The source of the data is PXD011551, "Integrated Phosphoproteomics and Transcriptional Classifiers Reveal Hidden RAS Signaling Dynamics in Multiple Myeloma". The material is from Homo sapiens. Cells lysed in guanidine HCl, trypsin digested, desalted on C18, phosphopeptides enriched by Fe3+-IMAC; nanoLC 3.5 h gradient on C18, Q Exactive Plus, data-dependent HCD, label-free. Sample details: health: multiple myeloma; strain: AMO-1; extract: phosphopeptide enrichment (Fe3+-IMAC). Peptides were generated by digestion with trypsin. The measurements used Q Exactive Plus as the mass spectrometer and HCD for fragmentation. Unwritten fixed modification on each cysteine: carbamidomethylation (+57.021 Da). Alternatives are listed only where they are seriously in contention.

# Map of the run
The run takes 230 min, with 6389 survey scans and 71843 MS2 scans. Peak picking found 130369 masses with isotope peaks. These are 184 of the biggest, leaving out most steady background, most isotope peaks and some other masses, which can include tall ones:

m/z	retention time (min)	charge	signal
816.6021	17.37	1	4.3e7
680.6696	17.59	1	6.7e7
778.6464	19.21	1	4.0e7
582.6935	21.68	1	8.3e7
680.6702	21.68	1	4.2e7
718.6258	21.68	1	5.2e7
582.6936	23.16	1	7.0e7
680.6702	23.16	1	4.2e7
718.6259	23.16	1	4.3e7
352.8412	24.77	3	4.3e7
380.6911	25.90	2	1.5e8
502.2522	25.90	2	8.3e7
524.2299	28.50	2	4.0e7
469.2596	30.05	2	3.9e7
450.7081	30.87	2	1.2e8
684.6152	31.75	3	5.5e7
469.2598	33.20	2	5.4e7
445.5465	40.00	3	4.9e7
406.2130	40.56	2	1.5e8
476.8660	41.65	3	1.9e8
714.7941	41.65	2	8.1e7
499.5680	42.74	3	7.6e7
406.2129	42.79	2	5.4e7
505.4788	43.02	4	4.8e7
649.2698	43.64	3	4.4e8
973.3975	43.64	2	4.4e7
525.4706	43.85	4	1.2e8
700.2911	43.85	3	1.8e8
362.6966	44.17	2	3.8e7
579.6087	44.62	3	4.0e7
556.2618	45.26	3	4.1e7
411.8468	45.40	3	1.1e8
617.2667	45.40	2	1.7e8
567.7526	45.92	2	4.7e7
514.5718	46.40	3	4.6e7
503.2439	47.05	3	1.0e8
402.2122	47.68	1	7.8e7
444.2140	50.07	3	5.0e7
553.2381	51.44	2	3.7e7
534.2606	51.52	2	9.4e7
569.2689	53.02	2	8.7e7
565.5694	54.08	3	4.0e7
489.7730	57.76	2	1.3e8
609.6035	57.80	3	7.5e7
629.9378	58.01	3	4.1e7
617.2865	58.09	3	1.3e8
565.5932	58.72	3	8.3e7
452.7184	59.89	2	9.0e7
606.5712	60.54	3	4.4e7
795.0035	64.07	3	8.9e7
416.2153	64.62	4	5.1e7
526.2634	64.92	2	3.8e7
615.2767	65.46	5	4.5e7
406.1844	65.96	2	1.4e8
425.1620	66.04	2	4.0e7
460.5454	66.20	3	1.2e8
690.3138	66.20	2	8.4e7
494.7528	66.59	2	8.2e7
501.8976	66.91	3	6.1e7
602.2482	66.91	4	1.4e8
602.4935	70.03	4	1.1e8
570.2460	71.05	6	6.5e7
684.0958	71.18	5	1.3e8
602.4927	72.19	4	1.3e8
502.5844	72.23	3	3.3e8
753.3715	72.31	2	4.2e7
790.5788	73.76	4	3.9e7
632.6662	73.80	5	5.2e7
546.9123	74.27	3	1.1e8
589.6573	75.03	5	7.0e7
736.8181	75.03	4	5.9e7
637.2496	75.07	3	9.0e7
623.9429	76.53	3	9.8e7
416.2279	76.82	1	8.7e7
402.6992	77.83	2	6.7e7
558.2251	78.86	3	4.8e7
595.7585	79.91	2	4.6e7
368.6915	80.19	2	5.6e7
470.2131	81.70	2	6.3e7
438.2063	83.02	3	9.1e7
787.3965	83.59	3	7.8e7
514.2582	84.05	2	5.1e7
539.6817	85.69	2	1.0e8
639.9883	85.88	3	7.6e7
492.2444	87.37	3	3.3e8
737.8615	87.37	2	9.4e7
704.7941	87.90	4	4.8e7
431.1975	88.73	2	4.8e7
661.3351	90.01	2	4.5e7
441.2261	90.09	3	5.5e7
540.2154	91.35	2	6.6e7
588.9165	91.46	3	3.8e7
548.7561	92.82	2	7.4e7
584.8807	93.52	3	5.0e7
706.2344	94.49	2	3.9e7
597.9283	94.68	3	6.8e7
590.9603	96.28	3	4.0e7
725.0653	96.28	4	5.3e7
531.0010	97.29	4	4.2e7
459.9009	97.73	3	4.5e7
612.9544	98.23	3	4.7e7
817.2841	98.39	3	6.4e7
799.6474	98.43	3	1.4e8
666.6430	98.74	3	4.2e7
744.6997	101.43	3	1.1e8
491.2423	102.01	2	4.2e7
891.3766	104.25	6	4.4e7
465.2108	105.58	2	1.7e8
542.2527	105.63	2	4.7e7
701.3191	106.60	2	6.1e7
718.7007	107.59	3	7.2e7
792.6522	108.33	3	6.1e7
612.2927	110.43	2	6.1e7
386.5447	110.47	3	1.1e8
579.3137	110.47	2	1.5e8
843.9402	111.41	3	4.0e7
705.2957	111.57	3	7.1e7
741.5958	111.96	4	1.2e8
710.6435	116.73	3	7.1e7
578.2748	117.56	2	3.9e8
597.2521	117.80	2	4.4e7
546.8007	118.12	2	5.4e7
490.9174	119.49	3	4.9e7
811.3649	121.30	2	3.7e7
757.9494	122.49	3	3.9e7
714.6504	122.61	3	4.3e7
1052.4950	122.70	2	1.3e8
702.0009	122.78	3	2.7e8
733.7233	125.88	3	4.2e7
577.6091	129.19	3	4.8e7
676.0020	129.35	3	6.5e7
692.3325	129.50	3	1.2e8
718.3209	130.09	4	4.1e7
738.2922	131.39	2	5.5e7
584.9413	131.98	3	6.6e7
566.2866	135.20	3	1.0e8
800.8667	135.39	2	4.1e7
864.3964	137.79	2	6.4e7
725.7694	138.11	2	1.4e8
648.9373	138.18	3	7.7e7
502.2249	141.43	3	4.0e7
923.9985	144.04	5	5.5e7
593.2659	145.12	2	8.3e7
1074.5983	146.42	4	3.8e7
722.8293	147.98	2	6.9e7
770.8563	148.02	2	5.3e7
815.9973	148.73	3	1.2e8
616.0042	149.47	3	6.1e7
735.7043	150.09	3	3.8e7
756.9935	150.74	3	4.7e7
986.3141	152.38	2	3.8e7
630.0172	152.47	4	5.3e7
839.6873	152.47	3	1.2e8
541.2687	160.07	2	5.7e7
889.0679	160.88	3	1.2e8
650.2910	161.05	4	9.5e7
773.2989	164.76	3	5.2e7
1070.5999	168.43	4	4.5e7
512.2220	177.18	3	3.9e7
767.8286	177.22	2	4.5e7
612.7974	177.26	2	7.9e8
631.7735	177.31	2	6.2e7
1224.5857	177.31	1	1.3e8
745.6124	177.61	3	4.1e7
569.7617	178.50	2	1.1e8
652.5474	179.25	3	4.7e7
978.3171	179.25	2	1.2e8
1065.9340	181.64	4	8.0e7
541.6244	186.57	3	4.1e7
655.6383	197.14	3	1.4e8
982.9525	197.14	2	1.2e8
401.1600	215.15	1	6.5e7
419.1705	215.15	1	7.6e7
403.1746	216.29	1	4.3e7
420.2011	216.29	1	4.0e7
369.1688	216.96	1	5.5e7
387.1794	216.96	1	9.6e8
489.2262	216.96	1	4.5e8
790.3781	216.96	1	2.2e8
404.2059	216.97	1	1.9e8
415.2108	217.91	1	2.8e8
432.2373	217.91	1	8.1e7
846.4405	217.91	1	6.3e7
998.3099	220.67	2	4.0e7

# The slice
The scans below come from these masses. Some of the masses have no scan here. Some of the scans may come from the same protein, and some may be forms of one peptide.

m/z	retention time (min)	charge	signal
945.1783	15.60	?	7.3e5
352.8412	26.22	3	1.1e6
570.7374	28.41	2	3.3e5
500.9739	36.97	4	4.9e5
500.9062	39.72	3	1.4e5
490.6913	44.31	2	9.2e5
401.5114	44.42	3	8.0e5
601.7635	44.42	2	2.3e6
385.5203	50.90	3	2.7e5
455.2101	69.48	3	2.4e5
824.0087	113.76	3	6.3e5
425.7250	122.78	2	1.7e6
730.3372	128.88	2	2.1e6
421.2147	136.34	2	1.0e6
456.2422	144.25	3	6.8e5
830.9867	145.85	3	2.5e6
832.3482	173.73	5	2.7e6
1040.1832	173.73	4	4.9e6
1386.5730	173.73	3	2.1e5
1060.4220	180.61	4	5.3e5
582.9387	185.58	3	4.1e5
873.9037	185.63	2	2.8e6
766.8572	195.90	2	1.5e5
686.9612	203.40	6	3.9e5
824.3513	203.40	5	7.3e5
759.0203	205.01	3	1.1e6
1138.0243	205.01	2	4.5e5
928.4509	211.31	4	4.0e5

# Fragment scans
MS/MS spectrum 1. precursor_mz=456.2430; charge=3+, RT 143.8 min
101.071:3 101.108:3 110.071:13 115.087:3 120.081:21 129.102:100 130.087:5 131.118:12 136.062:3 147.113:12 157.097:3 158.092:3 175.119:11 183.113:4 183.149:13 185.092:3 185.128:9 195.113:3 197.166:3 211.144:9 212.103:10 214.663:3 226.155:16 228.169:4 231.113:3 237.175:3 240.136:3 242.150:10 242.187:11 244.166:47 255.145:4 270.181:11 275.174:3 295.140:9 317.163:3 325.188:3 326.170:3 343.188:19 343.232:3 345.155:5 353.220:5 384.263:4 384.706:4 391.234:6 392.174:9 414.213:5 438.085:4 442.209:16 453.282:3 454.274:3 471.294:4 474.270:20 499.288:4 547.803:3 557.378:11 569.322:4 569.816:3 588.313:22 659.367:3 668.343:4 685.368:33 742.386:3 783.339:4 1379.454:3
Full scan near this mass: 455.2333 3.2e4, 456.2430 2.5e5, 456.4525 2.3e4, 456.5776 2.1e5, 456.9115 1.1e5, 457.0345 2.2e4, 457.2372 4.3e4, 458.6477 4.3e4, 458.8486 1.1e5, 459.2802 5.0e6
First choice: IKLQTPNT[+79.9663]FPK - confident
Marked peaks: 101.07 imm(Q) | 101.11 imm(K) | 120.08 imm(F) | 129.10 y1-H2O | 130.09 y1-NH3 | 147.11 y1 | 226.16 y2-H2O | 242.19 b2 | 244.17 y2 | 343.19 y6-H3PO4²⁺ | 391.23 y3 | 392.17 y6²⁺ | 471.29 internal KLQT | 474.27 y4-H3PO4 | 588.31 y5-H3PO4 | 685.37 y6-H3PO4 | 783.34 y6

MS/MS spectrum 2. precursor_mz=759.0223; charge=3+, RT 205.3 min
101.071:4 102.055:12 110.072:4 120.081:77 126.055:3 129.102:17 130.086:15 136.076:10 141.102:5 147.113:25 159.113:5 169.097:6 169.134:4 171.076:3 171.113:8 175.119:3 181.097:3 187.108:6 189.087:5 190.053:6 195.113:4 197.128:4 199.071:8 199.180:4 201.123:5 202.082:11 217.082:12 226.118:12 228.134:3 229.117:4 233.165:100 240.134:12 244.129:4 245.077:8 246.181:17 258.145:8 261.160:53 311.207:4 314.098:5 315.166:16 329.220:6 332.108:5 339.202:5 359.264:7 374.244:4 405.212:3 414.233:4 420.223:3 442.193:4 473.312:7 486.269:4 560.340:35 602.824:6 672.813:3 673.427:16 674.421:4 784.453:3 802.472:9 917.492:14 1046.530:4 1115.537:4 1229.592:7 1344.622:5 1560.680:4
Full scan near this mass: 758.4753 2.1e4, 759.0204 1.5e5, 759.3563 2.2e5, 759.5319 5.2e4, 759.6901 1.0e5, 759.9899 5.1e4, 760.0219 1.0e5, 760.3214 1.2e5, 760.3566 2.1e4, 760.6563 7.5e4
First choice: FIIGSVSEDNS[+79.9663]EDEISNLVK - likely
Marked peaks: 102.06 imm(E) | 120.08 imm(F) | 129.10 y1-H2O | 130.09 y1-NH3 | 147.11 y1 | 159.11 internal SV-CO | 169.10 internal SV-H2O | 171.11 internal IG | 187.11 internal SV | 189.09 internal SE-CO | 199.07 internal SE-H2O | 201.12 internal IS | 202.08 internal SN | 217.08 internal SE | 226.12 internal GSV-H2O | 228.13 internal NL | 233.17 a2 | 240.13 internal IGS-H2O | 244.13 internal GSV | 245.08 internal ED | 246.18 y2 | 258.15 internal IGS | 261.16 b2 | 314.10 internal SED-H2O | 315.17 internal ISN | 332.11 internal SED | 359.26 y3 | 374.24 b3 | 414.23 internal SNLV | 473.31 y4 | 560.34 y5 | 672.81 y12-H3PO4²⁺ | 673.43 y6 | 784.45 y7-H2O | 802.47 y7 | 917.49 y8 | 1046.53 y9 | 1229.59 y11-H3PO4 | 1344.62 y12-H3PO4

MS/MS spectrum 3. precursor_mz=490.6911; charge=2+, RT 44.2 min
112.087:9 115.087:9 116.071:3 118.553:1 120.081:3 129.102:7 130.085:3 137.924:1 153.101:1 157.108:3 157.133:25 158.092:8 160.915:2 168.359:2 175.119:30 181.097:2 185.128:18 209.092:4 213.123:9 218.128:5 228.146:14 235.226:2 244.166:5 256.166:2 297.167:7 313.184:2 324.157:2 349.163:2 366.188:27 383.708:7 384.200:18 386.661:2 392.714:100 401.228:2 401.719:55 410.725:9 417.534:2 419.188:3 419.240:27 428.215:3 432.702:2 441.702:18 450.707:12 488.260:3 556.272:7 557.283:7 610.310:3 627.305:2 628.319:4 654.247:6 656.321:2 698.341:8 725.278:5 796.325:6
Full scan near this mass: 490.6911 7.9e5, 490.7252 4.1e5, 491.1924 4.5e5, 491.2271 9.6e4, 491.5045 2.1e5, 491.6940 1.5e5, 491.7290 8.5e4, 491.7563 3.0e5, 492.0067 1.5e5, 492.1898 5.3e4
First choice: RAS[+79.9663]S[+79.9663]PFR - confident
Marked peaks: 112.09 imm(R-NH3) | 120.08 imm(F) | 157.11 y1-H2O | 158.09 y1-NH3 | 175.12 y1 | 228.15 b2 | 297.17 b3-H3PO4 | 401.23 y3-H2O | 419.24 y3 | 441.70 prec-H3PO4²⁺ | 488.26 y4-H3PO4

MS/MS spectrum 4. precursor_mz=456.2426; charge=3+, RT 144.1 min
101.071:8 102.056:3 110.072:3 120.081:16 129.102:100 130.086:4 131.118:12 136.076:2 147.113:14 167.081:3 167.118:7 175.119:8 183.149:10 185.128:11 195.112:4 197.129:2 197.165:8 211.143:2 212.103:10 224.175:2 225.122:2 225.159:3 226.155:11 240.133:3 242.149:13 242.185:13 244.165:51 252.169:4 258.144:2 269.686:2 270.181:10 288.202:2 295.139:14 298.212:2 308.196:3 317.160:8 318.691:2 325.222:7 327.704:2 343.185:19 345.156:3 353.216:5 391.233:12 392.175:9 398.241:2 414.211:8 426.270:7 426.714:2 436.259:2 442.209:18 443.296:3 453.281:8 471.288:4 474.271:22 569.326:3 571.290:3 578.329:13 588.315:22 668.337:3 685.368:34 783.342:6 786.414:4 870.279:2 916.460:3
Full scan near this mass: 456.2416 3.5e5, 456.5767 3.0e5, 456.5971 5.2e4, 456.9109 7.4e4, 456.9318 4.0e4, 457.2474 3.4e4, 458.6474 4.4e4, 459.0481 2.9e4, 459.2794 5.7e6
Same precursor as scan 1 and at about the same time. Recurring here: scan 1's b2, y1, y2, y3, y6 and y6²⁺.
First choice: IKLQTPNT[+79.9663]FPK - confident
Marked peaks: 101.07 imm(Q) | 120.08 imm(F) | 129.10 y1-H2O | 130.09 y1-NH3 | 147.11 y1 | 212.10 internal PN | 224.18 b2-H2O | 225.16 b2-NH3 | 226.16 y2-H2O | 242.15 internal LQ | 242.19 b2 | 244.17 y2 | 343.19 y6-H3PO4²⁺ | 391.23 y3 | 392.18 y6²⁺ | 398.24 b7²⁺ | 471.29 internal KLQT | 474.27 y4-H3PO4 | 578.33 y10-H3PO4²⁺ | 588.32 y5-H3PO4 | 685.37 y6-H3PO4 | 783.34 y6 | 786.41 y7-H3PO4

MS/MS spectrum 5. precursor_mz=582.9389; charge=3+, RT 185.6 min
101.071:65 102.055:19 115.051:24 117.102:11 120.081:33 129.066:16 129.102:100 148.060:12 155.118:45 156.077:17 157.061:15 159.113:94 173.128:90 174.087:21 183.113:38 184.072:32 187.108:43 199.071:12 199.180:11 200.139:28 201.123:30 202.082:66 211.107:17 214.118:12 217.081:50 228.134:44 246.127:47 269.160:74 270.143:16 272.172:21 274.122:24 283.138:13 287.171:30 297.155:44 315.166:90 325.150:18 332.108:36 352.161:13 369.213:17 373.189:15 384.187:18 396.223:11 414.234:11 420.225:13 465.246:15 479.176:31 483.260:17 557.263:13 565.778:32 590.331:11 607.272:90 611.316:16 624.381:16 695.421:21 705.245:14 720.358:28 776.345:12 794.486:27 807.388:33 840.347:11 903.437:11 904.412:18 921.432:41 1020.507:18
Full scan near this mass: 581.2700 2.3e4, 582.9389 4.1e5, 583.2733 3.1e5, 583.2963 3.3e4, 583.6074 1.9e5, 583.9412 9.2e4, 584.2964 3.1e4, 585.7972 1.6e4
First choice: GGSISVQVNSIKFDS[+79.9663]E - confident
Marked peaks: 101.07 imm(Q) | 102.06 imm(E) | 115.05 b2 | 120.08 imm(F) | 148.06 y1 | 174.09 a3 | 184.07 b3-H2O | 202.08 b3 | 217.08 y2-H3PO4 | 287.17 a4 | 297.16 b4-H2O | 315.17 b4 | 332.11 y3-H3PO4 | 384.19 b5-H2O | 414.23 internal SVQV | 479.18 y4-H3PO4 | 483.26 b6-H2O | 607.27 y5-H3PO4 | 611.32 b7-H2O | 705.25 y5 | 720.36 y6-H3PO4 | 807.39 y7-H3PO4 | 921.43 y8-H3PO4 | 1020.51 y9-H3PO4

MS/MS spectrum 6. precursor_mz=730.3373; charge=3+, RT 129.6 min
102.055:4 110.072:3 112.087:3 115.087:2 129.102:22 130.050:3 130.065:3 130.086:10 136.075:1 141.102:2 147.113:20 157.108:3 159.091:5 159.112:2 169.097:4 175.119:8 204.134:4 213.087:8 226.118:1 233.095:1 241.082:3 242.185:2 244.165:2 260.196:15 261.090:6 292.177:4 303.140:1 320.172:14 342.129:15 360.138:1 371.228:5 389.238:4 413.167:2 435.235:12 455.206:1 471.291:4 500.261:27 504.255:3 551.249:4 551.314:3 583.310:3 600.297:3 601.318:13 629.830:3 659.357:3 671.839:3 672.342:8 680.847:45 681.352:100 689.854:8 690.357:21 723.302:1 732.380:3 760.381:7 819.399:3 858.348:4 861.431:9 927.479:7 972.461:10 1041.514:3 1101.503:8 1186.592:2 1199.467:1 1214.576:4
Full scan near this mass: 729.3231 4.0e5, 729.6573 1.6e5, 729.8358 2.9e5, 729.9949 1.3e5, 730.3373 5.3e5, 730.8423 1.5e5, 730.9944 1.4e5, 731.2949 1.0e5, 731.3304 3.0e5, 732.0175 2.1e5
First choice: none found

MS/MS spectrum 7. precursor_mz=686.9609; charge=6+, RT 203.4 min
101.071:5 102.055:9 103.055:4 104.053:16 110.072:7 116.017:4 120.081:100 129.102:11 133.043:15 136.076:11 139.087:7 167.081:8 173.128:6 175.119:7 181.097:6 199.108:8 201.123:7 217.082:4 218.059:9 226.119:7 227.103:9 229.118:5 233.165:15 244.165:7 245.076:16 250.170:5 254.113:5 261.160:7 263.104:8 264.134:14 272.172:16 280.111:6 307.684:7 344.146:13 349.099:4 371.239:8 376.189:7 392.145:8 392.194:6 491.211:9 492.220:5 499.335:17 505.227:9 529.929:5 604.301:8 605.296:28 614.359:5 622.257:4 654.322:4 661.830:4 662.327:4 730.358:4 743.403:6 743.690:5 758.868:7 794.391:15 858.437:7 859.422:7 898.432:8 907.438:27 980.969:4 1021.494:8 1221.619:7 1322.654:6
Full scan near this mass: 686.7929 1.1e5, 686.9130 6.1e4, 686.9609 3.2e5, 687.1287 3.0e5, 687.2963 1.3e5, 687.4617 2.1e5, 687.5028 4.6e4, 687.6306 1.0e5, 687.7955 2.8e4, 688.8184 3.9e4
First choice: IFDEVMGCFSDS[+79.9663]PPQS[+79.9663]PTFPEAGHTSLYDEDKVPR selected as M+1 - possible; IFDEVMGCFS[+79.9663]DSPPQS[+79.9663]PTFPEAGHTSLYDEDKVPR selected as M+1 - unlikely; IFDEVMGCFS[+79.9663]DS[+79.9663]PPQSPTFPEAGHTSLYDEDKVPR selected as M+1 - unlikely; IFDEVMGCFSDS[+79.9663]PPQSPT[+79.9663]FPEAGHTSLYDEDKVPR selected as M+1 - unlikely
Localization is not certain.
Marked peaks (best match): 101.07 imm(Q) | 102.06 imm(E) | 104.05 imm(M) | 110.07 imm(H) | 120.08 imm(F) | 133.04 imm(C(cam)) | 136.08 imm(Y) | 173.13 internal SL-CO | 175.12 y1 | 181.10 internal PT-H2O | 199.11 internal PT | 201.12 internal SL | 217.08 internal DE-CO | 218.06 internal GC | 226.12 internal PQ | 227.10 internal PE | 229.12 internal EV | 233.17 a2 | 245.08 internal DE | 250.17 y4²⁺ | 261.16 b2 | 263.10 internal FD | 272.17 y2 | 307.68 y5²⁺ | 344.15 internal DEV | 349.10 internal MGC | 371.24 y3 | 376.19 b3 | 392.15 internal FDE | 491.21 internal FDEV | 492.22 internal PEAGH | 499.34 y4 | 505.23 b4 | 529.93 y14³⁺ | 604.30 b5 | 605.30 y16³⁺ | 614.36 y5 | 654.32 y17³⁺ | 661.83 y11²⁺ | 662.33 y11²⁺ isotope | 730.36 y12²⁺ | 743.40 y6 | 758.87 y13²⁺ | 794.39 y14²⁺ | 858.44 y7 | 898.43 y16-H2O²⁺ | 907.44 y16²⁺ | 980.97 y17²⁺ | 1021.49 y8 | 1221.62 y10 | 1322.65 y11

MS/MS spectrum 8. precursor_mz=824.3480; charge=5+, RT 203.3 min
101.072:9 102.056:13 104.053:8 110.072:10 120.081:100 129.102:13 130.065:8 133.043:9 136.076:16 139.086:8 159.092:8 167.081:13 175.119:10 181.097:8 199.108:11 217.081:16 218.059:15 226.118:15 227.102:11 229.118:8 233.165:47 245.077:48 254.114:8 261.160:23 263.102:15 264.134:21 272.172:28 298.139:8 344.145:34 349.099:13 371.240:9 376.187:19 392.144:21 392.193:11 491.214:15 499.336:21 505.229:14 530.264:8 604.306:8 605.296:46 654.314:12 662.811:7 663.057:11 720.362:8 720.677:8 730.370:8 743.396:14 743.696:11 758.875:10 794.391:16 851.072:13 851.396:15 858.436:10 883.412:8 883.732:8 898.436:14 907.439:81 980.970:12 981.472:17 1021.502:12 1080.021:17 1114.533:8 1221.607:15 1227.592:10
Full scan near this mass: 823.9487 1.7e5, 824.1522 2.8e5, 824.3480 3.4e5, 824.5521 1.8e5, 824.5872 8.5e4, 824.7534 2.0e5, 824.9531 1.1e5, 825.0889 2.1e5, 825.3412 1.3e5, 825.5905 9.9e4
First choice: IFDEVMGCFSDS[+79.9663]PPQS[+79.9663]PTFPEAGHTSLYDEDKVPR selected as M+2 - likely; IFDEVMGCFS[+79.9663]DSPPQS[+79.9663]PTFPEAGHTSLYDEDKVPR selected as M+2 - unlikely; IFDEVMGCFS[+79.9663]DSPPQ[+0.9840]S[+79.9663]PTFPEAGHTSLYDEDKVPR selected as M+1 - unlikely
Marked peaks (best match): 101.07 imm(Q) | 102.06 imm(E) | 104.05 imm(M) | 110.07 imm(H) | 120.08 imm(F) | 133.04 imm(C(cam)) | 136.08 imm(Y) | 175.12 y1 | 181.10 internal PT-H2O | 199.11 internal PT | 217.08 internal DE-CO | 218.06 internal GC | 226.12 internal PQ | 227.10 internal PE | 229.12 internal EV | 233.17 a2 | 245.08 internal DE | 261.16 b2 | 263.10 internal FD | 272.17 y2 | 298.14 internal PEA | 344.15 internal DEV | 349.10 internal MGC | 371.24 y3 | 376.19 b3 | 392.14 internal FDE | 491.21 internal FDEV | 499.34 y4 | 505.23 b4 | 604.31 b5 | 605.30 y16³⁺ | 654.31 y17³⁺ | 720.36 y19³⁺ | 730.37 y12²⁺ | 743.40 y6 | 758.88 y13²⁺ | 794.39 y14²⁺ | 858.44 y7 | 883.41 y23³⁺ | 898.44 y16-H2O²⁺ | 907.44 y16²⁺ | 980.97 y17²⁺ | 981.47 y17²⁺ isotope | 1021.50 y8 | 1080.02 y19²⁺ | 1114.53 y20-H3PO4²⁺ | 1221.61 y10

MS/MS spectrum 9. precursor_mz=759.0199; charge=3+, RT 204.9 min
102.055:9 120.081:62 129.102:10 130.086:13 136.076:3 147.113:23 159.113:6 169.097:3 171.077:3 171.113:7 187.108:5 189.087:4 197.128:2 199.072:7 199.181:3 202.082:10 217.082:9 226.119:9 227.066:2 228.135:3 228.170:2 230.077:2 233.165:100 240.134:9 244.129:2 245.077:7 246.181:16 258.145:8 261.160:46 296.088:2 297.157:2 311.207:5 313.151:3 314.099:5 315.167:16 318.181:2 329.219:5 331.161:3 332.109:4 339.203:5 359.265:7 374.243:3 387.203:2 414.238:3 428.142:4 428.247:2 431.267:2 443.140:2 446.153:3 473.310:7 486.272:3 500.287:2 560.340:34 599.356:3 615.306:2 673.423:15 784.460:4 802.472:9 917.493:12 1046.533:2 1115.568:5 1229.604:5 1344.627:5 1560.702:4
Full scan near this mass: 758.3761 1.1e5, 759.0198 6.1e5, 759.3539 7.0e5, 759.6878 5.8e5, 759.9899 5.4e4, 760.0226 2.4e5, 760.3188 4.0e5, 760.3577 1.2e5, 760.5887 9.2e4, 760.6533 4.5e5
First choice: FIIGSVSEDNS[+79.9663]EDEISNLVK - confident
Marked peaks: 102.06 imm(E) | 120.08 imm(F) | 129.10 y1-H2O | 130.09 y1-NH3 | 147.11 y1 | 159.11 internal SV-CO | 169.10 internal SV-H2O | 171.11 internal IG | 187.11 internal SV | 189.09 internal SE-CO | 199.07 internal SE-H2O | 202.08 internal SN | 217.08 internal SE | 226.12 internal GSV-H2O | 227.07 internal ED-H2O | 228.14 internal NL | 228.17 y2-H2O | 230.08 internal DN | 233.17 a2 | 240.13 internal IGS-H2O | 244.13 internal GSV | 245.08 internal ED | 246.18 y2 | 258.15 internal IGS | 261.16 b2 | 297.16 internal ISN-H2O | 314.10 internal SED-H2O | 315.17 internal ISN | 331.16 internal GSVS | 332.11 internal SED | 359.27 y3 | 374.24 b3 | 414.24 internal SNLV | 431.27 b4 | 446.15 internal SEDN | 473.31 y4 | 500.29 b5-H2O | 560.34 y5 | 599.36 b6-H2O | 615.31 y11-H3PO4²⁺ | 673.42 y6 | 784.46 y7-H2O | 802.47 y7 | 917.49 y8 | 1046.53 y9 | 1115.57 y10-H3PO4 | 1229.60 y11-H3PO4 | 1344.63 y12-H3PO4 | 1560.70 y14-H3PO4

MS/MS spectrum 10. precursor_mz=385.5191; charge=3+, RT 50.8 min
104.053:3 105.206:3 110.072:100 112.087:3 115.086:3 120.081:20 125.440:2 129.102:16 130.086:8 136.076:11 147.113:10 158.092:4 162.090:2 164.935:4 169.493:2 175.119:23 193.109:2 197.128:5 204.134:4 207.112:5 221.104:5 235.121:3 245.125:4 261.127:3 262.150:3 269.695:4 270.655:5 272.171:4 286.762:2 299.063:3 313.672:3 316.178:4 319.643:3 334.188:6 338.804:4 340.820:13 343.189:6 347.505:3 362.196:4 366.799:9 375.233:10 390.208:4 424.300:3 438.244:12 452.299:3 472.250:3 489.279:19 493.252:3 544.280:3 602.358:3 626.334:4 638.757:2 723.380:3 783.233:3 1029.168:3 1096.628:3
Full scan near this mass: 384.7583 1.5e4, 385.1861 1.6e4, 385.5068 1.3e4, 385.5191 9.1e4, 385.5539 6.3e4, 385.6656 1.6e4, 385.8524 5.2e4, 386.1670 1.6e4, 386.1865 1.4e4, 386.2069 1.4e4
First choice: HT[+79.9663]LPHNLSR - confident
Marked peaks: 110.07 imm(H) | 112.09 imm(R-NH3) | 158.09 y1-NH3 | 175.12 y1 | 221.10 b2-H3PO4 | 245.13 y2-NH3 | 262.15 y2 | 313.67 y5²⁺ | 334.19 b3-H3PO4 | 362.20 y6²⁺ | 375.23 y3 | 472.25 y4-NH3 | 489.28 y4 | 626.33 y5 | 723.38 y6

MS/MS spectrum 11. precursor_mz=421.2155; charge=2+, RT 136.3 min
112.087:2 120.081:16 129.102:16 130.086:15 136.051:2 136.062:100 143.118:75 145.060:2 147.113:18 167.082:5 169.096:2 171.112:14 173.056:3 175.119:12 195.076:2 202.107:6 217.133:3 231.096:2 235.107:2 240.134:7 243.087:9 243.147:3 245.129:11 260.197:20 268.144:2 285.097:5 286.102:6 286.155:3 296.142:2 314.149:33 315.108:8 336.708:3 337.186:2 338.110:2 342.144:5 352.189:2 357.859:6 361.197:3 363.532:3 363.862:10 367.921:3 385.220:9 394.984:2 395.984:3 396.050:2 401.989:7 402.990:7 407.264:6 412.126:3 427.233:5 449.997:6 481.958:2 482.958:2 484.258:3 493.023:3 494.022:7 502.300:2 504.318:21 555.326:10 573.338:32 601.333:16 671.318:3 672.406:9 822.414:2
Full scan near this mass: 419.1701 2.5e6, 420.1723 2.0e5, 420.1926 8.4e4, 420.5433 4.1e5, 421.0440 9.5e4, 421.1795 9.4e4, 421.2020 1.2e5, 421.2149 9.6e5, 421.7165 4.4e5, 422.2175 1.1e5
First choice: AVS[+79.9663]PFLK - confident
Marked peaks: 120.08 imm(F) | 129.10 y1-H2O | 130.09 y1-NH3 | 143.12 a2 | 147.11 y1 | 171.11 b2 | 217.13 internal PF-CO | 240.13 b3-H3PO4 | 245.13 internal PF | 260.20 y2 | 336.71 y6-H3PO4²⁺ | 337.19 b4-H3PO4 | 338.11 b3 | 407.26 y3 | 412.13 internal S[+79.9663]PF | 484.26 b5-H3PO4 | 504.32 y4 | 573.34 y5-H3PO4 | 671.32 y5 | 672.41 y6-H3PO4

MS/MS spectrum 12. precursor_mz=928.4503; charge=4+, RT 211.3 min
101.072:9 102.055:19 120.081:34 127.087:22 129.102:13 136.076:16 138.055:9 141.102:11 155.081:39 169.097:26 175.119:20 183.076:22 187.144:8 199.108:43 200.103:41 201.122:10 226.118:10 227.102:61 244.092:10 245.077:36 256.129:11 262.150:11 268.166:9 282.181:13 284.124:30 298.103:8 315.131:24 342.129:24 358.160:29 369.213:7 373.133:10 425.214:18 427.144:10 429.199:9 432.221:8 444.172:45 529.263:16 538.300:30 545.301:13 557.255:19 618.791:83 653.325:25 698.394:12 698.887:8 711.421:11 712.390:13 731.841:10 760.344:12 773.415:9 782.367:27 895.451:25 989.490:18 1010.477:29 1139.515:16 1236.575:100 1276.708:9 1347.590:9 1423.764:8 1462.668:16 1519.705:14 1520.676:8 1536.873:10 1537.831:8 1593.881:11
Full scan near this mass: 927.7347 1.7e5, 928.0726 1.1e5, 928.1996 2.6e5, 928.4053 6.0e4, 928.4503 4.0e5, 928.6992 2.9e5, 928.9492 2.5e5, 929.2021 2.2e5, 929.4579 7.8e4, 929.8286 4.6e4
First choice: AQDEIPALS[+79.9663]VSRPQTGLSFLGPEPEDLEDLYSR selected as M+1 - possible; AQDEIPALSVS[+79.9663]RPQTGLSFLGPEPEDLEDLYSR selected as M+1 - unlikely; AQDEIPALSVSRPQTGLS[+79.9663]FLGPEPEDLEDLYSR selected as M+1 - unlikely; AQDEIPALSVSRPQT[+79.9663]GLSFLGPEPEDLEDLYSR selected as M+1 - unlikely
Localization is not certain.
Marked peaks (best match): 101.07 imm(Q) | 102.06 imm(E) | 120.08 imm(F) | 127.09 internal GP-CO | 136.08 imm(Y) | 141.10 internal PA-CO | 155.08 internal GP | 169.10 internal PA | 175.12 y1 | 183.08 b2-NH3 | 199.11 internal PE-CO | 200.10 b2 | 201.12 internal LS | 226.12 internal PQ | 227.10 internal PE | 244.09 internal QD | 245.08 internal DE | 262.15 y2 | 268.17 internal LGP | 282.18 internal IPA | 284.12 internal GPE | 298.10 b3-NH3 | 315.13 b3 | 342.13 internal PED | 358.16 internal DEI | 373.13 internal QDE | 425.21 y3 | 427.14 b4-NH3 | 444.17 b4 | 529.26 a5 | 538.30 y4 | 557.26 b5 | 618.79 y10²⁺ | 653.33 y5 | 731.84 y12²⁺ | 760.34 y13²⁺ | 782.37 y6 | 895.45 y7 | 1010.48 y8 | 1139.52 y9 | 1236.58 y10 | 1462.67 y12

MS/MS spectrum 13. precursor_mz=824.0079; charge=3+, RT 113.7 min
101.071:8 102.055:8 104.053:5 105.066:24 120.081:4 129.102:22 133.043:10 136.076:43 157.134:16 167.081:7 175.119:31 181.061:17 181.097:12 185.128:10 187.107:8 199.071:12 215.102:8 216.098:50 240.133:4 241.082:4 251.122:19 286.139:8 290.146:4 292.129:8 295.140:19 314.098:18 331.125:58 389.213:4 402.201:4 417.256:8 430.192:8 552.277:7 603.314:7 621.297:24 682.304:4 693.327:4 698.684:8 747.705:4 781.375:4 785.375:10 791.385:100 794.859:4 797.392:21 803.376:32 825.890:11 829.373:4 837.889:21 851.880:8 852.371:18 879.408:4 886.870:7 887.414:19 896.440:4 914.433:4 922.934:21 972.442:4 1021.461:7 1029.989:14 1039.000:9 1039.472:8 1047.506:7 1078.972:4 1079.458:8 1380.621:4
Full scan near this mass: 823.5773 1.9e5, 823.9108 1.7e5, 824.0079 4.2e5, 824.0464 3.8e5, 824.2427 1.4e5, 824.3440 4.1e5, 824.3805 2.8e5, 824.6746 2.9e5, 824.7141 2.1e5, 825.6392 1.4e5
First choice: SQDVAVS[+79.9663]PQQQQCSKS[+79.9663]YVDR - probable; SQDVAVS[+79.9663]PQQQQCS[+79.9663]KSYVDR - unlikely
Localization is not certain.
Marked peaks (best match): 101.07 imm(Q) | 133.04 imm(C(cam)) | 136.08 imm(Y) | 175.12 y1 | 199.07 b2-NH3 | 216.10 b2 | 286.14 internal DVA | 290.15 y2 | 314.10 b3-NH3 | 331.13 b3 | 389.21 y3 | 402.20 a4 | 430.19 b4 | 552.28 y4 | 621.30 y5-H3PO4 | 803.38 y13-H3PO4²⁺ | 852.37 y13²⁺ | 886.87 y14-H3PO4²⁺ | 1021.46 y17-H3PO4²⁺ | 1078.97 y18-H3PO4²⁺ | 1380.62 y11-H3PO4

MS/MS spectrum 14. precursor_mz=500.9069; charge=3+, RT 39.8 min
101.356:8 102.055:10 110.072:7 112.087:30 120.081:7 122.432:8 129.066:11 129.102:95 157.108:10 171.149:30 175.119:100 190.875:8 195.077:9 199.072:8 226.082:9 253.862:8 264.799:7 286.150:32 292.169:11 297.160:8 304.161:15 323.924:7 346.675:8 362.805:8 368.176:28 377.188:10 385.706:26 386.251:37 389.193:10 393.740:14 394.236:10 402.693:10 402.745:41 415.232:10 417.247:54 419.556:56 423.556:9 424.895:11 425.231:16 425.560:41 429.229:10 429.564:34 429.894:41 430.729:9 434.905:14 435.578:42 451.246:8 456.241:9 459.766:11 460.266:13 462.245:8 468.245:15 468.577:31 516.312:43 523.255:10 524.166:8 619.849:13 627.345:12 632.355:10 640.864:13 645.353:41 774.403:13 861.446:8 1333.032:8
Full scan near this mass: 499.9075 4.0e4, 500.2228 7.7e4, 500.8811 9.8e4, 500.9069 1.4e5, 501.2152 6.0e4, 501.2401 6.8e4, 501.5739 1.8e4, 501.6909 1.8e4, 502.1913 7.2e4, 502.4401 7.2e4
First choice: RTKS[+79.9663]SSEEVLER - possible; RTKSS[+79.9663]SEEVLER - unlikely; RTKSSS[+79.9663]EEVLER - unlikely
Localization is not certain.
Marked peaks (best match): 102.06 imm(E) | 112.09 imm(R-NH3) | 157.11 y1-H2O | 175.12 y1 | 286.15 y2-H2O | 304.16 y2 | 386.25 b3 | 417.25 y3 | 468.25 prec-H3PO4³⁺ | 516.31 y4 | 627.35 y5-H2O | 645.35 y5 | 774.40 y6 | 861.45 y7

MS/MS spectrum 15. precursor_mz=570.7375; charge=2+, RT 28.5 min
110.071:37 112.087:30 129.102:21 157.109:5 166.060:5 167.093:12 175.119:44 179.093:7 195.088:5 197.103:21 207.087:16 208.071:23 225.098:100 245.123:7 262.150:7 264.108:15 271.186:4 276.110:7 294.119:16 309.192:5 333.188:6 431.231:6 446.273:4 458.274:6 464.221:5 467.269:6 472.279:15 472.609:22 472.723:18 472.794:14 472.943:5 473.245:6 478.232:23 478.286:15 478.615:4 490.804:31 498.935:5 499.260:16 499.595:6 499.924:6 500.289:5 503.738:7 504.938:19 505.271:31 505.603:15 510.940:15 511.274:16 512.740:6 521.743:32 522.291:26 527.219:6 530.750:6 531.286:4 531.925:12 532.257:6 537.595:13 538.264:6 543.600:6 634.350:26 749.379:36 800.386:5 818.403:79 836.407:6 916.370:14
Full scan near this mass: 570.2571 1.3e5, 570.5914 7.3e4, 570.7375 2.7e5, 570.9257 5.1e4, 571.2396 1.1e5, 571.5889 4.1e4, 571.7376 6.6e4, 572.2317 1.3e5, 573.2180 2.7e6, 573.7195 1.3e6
First choice: SHS[+79.9663]DTSIASR - confident
Marked peaks: 110.07 imm(H) | 112.09 imm(R-NH3) | 157.11 y1-H2O | 175.12 y1 | 197.10 a2 | 207.09 b2-H2O | 225.10 b2 | 245.12 y2-NH3 | 262.15 y2 | 294.12 b3-H3PO4 | 333.19 y3 | 446.27 y4 | 478.23 y9-H3PO4²⁺ | 521.74 prec-H3PO4²⁺ | 527.22 y9²⁺ | 634.35 y6 | 749.38 y7 | 818.40 y8-H3PO4 | 916.37 y8

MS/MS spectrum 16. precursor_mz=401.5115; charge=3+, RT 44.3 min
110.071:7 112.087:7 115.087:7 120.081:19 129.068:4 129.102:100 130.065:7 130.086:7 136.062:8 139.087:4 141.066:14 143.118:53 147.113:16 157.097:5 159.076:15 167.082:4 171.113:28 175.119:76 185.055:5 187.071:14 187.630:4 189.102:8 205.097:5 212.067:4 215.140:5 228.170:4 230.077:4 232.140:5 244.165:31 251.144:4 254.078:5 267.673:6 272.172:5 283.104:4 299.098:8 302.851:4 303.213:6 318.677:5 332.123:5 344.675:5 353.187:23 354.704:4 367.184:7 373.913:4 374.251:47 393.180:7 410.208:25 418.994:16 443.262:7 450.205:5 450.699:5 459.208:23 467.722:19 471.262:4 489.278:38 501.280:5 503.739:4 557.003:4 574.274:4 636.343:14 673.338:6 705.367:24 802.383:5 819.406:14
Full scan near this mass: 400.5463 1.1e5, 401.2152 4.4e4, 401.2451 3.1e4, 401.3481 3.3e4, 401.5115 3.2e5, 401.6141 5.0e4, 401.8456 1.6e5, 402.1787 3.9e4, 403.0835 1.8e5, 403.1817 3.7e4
First choice: VADNS[+79.9663]FDAKR - confident
Marked peaks: 112.09 imm(R-NH3) | 120.08 imm(F) | 143.12 a2 | 159.08 internal AD-CO | 171.11 b2 | 175.12 y1 | 187.07 internal AD | 187.63 y3²⁺ | 230.08 internal DN | 303.21 y2 | 318.68 y5²⁺ | 353.19 y6-H3PO4²⁺ | 374.25 y3 | 410.21 y7-H3PO4²⁺ | 467.72 y8-H3PO4²⁺ | 471.26 y4-H2O | 489.28 y4 | 636.34 y5 | 705.37 y6-H3PO4 | 819.41 y7-H3PO4

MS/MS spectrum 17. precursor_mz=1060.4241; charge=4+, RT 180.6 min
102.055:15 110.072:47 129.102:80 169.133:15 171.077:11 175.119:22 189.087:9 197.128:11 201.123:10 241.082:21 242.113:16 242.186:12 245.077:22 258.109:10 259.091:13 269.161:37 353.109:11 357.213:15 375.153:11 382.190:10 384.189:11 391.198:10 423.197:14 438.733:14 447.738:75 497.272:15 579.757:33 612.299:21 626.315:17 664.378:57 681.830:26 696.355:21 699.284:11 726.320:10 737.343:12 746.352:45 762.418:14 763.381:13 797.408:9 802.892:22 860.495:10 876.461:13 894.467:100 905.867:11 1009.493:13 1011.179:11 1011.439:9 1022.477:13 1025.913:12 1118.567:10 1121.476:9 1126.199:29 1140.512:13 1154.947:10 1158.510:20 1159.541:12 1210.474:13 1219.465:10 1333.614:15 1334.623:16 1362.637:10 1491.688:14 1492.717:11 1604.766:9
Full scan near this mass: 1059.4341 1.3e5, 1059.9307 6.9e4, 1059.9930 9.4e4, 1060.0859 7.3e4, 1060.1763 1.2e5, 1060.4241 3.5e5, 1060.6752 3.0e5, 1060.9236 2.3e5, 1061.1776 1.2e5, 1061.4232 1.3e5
First choice: LKDLGHPVEEEDELES[+79.9663]GDQEDEDDES[+79.9663]EDPGKDLDHI selected as M+1 - probable
Marked peaks: 102.06 imm(E) | 110.07 imm(H) | 169.13 internal PV-CO | 197.13 internal PV | 241.08 internal EE-H2O | 242.19 b2 | 245.08 internal ED | 258.11 internal QE | 259.09 internal EE | 269.16 y2 | 357.21 b3 | 384.19 y3 | 423.20 internal DLGH | 438.73 y8-H2O²⁺ | 447.74 y8²⁺ | 497.27 y4 | 612.30 y5 | 626.32 internal PGKDLD | 664.38 b6 | 681.83 b12²⁺ | 699.28 internal PVEEED | 726.32 y13-H3PO4²⁺ | 737.34 b13-H2O²⁺ | 746.35 b13²⁺ | 797.41 y7 | 802.89 b14²⁺ | 860.50 b8 | 876.46 y8-H2O | 894.47 y8 | 905.87 y16-H3PO4²⁺ | 1009.49 y9 | 1491.69 b13 | 1604.77 b14

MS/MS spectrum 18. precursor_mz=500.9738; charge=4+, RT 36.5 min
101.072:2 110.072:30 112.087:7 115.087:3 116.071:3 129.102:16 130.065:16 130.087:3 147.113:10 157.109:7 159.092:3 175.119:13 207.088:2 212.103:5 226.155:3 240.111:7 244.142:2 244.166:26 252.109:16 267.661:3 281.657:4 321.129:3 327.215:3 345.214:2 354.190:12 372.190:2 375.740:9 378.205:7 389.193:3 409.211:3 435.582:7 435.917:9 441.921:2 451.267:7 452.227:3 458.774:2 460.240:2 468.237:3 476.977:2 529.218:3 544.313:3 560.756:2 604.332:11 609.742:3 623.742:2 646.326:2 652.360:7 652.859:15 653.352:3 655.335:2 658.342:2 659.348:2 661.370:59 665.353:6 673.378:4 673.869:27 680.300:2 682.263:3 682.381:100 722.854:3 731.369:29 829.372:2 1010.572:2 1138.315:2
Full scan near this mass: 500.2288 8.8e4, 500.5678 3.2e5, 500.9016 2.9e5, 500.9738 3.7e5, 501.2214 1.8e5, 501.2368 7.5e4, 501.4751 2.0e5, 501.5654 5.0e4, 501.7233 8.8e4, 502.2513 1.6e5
First choice: HNS[+79.9663]WSSSSRHPNQATPK - unlikely; HNSWS[+79.9663]SSSRHPNQATPK - unlikely; HNSWSS[+79.9663]SSRHPNQATPK - unlikely; HNSWSSSS[+79.9663]RHPNQATPK - unlikely
Localization is not certain.
Marked peaks (best match): 101.07 imm(Q) | 110.07 imm(H) | 112.09 imm(R-NH3) | 129.10 y1-H2O | 130.09 y1-NH3 | 147.11 y1 | 159.09 imm(W) | 226.16 y2-H2O | 244.17 y2 | 252.11 b2 | 321.13 b3-H3PO4 | 345.21 y3 | 378.21 y7²⁺ | 529.22 b13³⁺ | 544.31 y5 | 623.74 b10²⁺ | 646.33 y12-H2O²⁺ | 655.34 y12²⁺ | 680.30 b12-H3PO4²⁺

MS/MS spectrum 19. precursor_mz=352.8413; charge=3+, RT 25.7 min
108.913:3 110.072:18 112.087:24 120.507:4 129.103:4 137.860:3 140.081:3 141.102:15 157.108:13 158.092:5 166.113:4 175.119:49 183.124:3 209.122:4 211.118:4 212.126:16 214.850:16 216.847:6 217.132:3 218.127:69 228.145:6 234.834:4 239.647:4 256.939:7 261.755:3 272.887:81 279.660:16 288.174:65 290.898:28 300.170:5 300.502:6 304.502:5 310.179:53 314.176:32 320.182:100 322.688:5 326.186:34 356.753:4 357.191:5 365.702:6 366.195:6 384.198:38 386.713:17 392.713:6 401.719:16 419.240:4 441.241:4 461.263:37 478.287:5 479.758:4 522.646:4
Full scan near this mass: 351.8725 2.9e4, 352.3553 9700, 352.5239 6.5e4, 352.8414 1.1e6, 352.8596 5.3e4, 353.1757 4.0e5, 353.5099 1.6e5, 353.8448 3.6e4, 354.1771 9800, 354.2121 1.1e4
First choice: RASS[+79.9663]PFRR - probable; RAS[+79.9663]SPFRR - unlikely
Localization is not certain.
Marked peaks (best match): 112.09 imm(R-NH3) | 157.11 y1-H2O | 158.09 b3²⁺ | 166.11 y2²⁺ | 175.12 y1 | 211.12 b2-NH3 | 228.15 b2 | 239.65 y3²⁺ | 279.66 y4-NH3²⁺ | 288.17 y4²⁺ | 320.18 prec-H3PO4³⁺ | 322.69 y5-H3PO4²⁺ | 384.20 b4-H3PO4 | 392.71 b7-H3PO4²⁺ | 401.72 y7-H3PO4²⁺ | 461.26 y3-NH3 | 478.29 y3

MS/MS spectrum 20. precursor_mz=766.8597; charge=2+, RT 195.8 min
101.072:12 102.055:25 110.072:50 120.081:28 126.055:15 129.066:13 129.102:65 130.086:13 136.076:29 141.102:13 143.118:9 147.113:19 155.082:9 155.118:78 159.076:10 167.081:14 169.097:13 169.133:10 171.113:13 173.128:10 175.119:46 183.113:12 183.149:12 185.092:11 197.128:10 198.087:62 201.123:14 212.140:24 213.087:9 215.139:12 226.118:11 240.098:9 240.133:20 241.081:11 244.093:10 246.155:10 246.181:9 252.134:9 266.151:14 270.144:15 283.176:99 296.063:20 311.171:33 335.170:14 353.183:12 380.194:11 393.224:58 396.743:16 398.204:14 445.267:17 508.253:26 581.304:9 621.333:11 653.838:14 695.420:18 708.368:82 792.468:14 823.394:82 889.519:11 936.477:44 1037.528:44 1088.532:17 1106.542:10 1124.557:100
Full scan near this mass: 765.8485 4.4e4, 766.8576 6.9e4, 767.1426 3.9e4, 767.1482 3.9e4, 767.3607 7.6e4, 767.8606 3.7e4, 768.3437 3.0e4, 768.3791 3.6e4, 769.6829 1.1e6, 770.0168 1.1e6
First choice: AGS[+79.9663]ISTLDSLDFAR - probable
Marked peaks: 101.07 a2 | 120.08 imm(F) | 129.07 b2 | 173.13 internal IS-CO | 175.12 y1 | 183.11 internal IS-H2O | 197.13 internal TL-H2O | 198.09 b3-H3PO4 | 201.12 internal IS | 215.14 internal TL | 246.16 y2 | 296.06 b3 | 311.17 b4-H3PO4 | 393.22 y3 | 398.20 b5-H3PO4 | 508.25 y4 | 621.33 y5 | 653.84 y12-H3PO4²⁺ | 708.37 y6 | 823.39 y7 | 936.48 y8 | 1037.53 y9 | 1106.54 y10-H2O | 1124.56 y10

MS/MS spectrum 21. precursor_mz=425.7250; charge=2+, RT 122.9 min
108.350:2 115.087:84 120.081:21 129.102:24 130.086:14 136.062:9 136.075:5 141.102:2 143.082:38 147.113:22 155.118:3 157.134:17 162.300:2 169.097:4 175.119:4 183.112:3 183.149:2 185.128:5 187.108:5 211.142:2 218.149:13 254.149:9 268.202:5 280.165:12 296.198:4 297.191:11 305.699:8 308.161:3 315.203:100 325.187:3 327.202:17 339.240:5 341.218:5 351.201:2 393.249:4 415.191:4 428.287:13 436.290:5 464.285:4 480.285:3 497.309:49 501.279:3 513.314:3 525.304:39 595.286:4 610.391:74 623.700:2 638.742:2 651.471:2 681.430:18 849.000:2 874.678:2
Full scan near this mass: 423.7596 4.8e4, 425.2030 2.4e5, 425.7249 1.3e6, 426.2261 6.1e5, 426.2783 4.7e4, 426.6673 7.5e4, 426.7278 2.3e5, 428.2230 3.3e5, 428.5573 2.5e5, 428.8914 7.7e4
First choice: AALS[+79.9663]LPAK - confident
Marked peaks: 115.09 a2 | 129.10 y1-H2O | 130.09 y1-NH3 | 141.10 internal PA-CO | 143.08 b2 | 147.11 y1 | 157.13 internal AL-CO | 169.10 internal PA | 183.15 internal LP-CO | 185.13 internal AL | 211.14 internal LP | 218.15 y2 | 297.19 y3-H2O | 305.70 y6-H3PO4²⁺ | 315.20 y3 | 325.19 b4-H3PO4 | 341.22 y7-H3PO4²⁺ | 428.29 y4 | 497.31 y5-H3PO4 | 595.29 y5 | 610.39 y6-H3PO4 | 681.43 y7-H3PO4

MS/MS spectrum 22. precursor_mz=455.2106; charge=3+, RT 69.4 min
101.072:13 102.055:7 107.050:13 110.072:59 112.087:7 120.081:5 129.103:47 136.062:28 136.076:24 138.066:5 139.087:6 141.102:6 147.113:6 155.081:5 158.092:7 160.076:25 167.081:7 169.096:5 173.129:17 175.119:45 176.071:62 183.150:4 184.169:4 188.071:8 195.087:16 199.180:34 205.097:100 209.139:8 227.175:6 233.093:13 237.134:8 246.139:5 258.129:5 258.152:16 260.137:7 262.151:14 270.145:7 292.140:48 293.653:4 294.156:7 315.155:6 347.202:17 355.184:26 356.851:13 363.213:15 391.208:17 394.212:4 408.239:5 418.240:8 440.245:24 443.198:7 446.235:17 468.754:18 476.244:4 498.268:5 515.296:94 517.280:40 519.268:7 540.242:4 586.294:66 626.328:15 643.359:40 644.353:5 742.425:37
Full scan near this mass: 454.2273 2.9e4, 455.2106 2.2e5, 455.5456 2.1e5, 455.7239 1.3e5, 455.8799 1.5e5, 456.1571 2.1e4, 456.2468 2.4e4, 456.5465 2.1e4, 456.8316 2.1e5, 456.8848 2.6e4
First choice: S[+79.9663]YPGHVQPATAR - probable
Marked peaks: 101.07 imm(Q) | 110.07 imm(H) | 112.09 imm(R-NH3) | 136.08 imm(Y) | 158.09 y1-NH3 | 175.12 y1 | 233.09 b2-H3PO4 | 258.15 y5²⁺ | 270.15 internal PAT | 292.14 internal PGH | 294.16 internal GHV | 347.20 y3 | 391.21 internal PGHV | 418.24 y4 | 440.25 y8²⁺ | 468.75 y9²⁺ | 498.27 y5-NH3 | 515.30 y5 | 517.28 y10²⁺ | 519.27 internal PGHVQ | 626.33 y6-NH3 | 643.36 y6 | 742.43 y7

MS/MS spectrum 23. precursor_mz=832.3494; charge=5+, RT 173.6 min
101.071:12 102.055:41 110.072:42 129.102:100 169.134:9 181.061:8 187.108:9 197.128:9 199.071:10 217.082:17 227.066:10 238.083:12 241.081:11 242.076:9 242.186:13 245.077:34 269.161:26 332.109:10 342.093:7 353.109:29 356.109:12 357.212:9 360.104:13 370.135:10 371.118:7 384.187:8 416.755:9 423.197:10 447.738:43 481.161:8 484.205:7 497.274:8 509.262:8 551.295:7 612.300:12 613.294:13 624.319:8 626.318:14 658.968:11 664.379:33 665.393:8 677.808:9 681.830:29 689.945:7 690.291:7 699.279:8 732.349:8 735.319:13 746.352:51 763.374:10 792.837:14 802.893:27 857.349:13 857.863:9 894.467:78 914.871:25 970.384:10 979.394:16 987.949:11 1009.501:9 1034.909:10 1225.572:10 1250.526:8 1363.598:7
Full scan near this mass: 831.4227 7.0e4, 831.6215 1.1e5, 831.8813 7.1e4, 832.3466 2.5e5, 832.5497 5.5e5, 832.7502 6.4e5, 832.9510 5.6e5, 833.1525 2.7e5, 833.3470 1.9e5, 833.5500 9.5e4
First choice: LKDLGHPVEEEDELES[+79.9663]GDQEDEDDESEDPGKDLDHI - confident
Marked peaks: 101.07 imm(Q) | 102.06 imm(E) | 110.07 imm(H) | 169.13 internal PV-CO | 197.13 internal PV | 199.07 internal ES-H2O | 217.08 internal ES | 227.07 internal ED-H2O | 242.19 b2 | 245.08 internal ED | 269.16 y2 | 332.11 internal DES | 342.09 internal DED-H2O | 357.21 b3 | 360.10 internal DED | 384.19 y3 | 423.20 internal DLGH | 447.74 y8²⁺ | 497.27 y4 | 612.30 y5 | 613.29 y11²⁺ | 624.32 b11²⁺ | 626.32 internal PGKDLD | 664.38 b6 | 677.81 y12²⁺ | 681.83 b12²⁺ | 699.28 internal PVEEED | 735.32 y13²⁺ | 746.35 b13²⁺ | 792.84 y14²⁺ | 802.89 b14²⁺ | 857.35 y15²⁺ | 894.47 y8 | 914.87 y16²⁺ | 970.38 y17-H2O²⁺ | 979.39 y17²⁺ | 987.95 b18-H3PO4²⁺ | 1009.50 y9 | 1034.91 y18-NH3²⁺ | 1225.57 y11

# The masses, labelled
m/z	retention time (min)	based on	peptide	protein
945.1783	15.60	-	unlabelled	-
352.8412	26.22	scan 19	RASS[+79.9663]PFRR (site uncertain)	NOLC1
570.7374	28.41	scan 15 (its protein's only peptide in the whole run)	SHS[+79.9663]DTSIASR	RUBCN (rests on one peptide)
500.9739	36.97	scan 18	HNS[+79.9663]WSSSSRHPNQATPK (site uncertain)	EDC3
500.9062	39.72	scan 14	RTKS[+79.9663]SSEEVLER (site uncertain)	SLC9A7
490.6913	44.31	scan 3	RAS[+79.9663]S[+79.9663]PFR	NOLC1
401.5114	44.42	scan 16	VADNS[+79.9663]FDAKR	NOLC1
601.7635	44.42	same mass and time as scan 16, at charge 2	VADNS[+79.9663]FDAKR	NOLC1
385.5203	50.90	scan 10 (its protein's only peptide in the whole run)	HT[+79.9663]LPHNLSR	SH2D2A (rests on one peptide)
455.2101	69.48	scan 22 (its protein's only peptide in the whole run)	S[+79.9663]YPGHVQPATAR	HOOK3 (rests on one peptide)
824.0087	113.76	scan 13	SQDVAVS[+79.9663]PQQQQCSKS[+79.9663]YVDR (site uncertain)	EDC3
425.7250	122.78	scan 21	AALS[+79.9663]LPAK	NOLC1
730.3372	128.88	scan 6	unlabelled	-
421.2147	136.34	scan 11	AVS[+79.9663]PFLK	ARID5A
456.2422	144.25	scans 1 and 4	IKLQTPNT[+79.9663]FPK	NOLC1
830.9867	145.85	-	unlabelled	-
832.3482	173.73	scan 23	LKDLGHPVEEEDELES[+79.9663]GDQEDEDDESEDPGKDLDHI	USO1
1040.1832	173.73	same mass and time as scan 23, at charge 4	LKDLGHPVEEEDELES[+79.9663]GDQEDEDDESEDPGKDLDHI	USO1
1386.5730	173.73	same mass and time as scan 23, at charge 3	LKDLGHPVEEEDELES[+79.9663]GDQEDEDDESEDPGKDLDHI	USO1
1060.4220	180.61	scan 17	LKDLGHPVEEEDELES[+79.9663]GDQEDEDDES[+79.9663]EDPGKDLDHI selected as M+1	USO1
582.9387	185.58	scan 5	GGSISVQVNSIKFDS[+79.9663]E	NOLC1
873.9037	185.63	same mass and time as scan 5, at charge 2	GGSISVQVNSIKFDS[+79.9663]E	NOLC1
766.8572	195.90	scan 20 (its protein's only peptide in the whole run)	AGS[+79.9663]ISTLDSLDFAR	RELCH (rests on one peptide)
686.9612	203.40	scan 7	IFDEVMGCFSDS[+79.9663]PPQS[+79.9663]PTFPEAGHTSLYDEDKVPR selected as M+1 (site uncertain)	ACACA
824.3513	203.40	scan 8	IFDEVMGCFSDS[+79.9663]PPQS[+79.9663]PTFPEAGHTSLYDEDKVPR selected as M+2 (modification uncertain)	ACACA
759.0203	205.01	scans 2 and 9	FIIGSVSEDNS[+79.9663]EDEISNLVK	ACACA
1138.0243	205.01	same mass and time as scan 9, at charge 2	FIIGSVSEDNS[+79.9663]EDEISNLVK	ACACA
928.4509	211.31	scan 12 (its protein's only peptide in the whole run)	AQDEIPALS[+79.9663]VSRPQTGLSFLGPEPEDLEDLYSR selected as M+1 (site uncertain)	PSMC4 (rests on one peptide)

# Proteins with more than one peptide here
- Scans 1, 3, 4, 5, 16, 19 and 21: 6 peptides of Nucleolar and coiled-body phosphoprotein 1 (NOLC1, Q14978). These scans cover residues 453-460, 603-613, 620-627, 639-648 and 684-699 of its 699 residues.
- Scans 7, 8 and 9: 2 peptides of Acetyl-CoA carboxylase 1 (ACACA, Q13085). These scans cover residues 19-38 and 1248-1282 of its 2346 residues. Scan 2 may belong here too.
- Scans 13 and 18: 2 peptides of Enhancer of mRNA-decapping protein 3 (EDC3, Q96F86). These scans cover residues 125-144 and 159-175 of its 508 residues.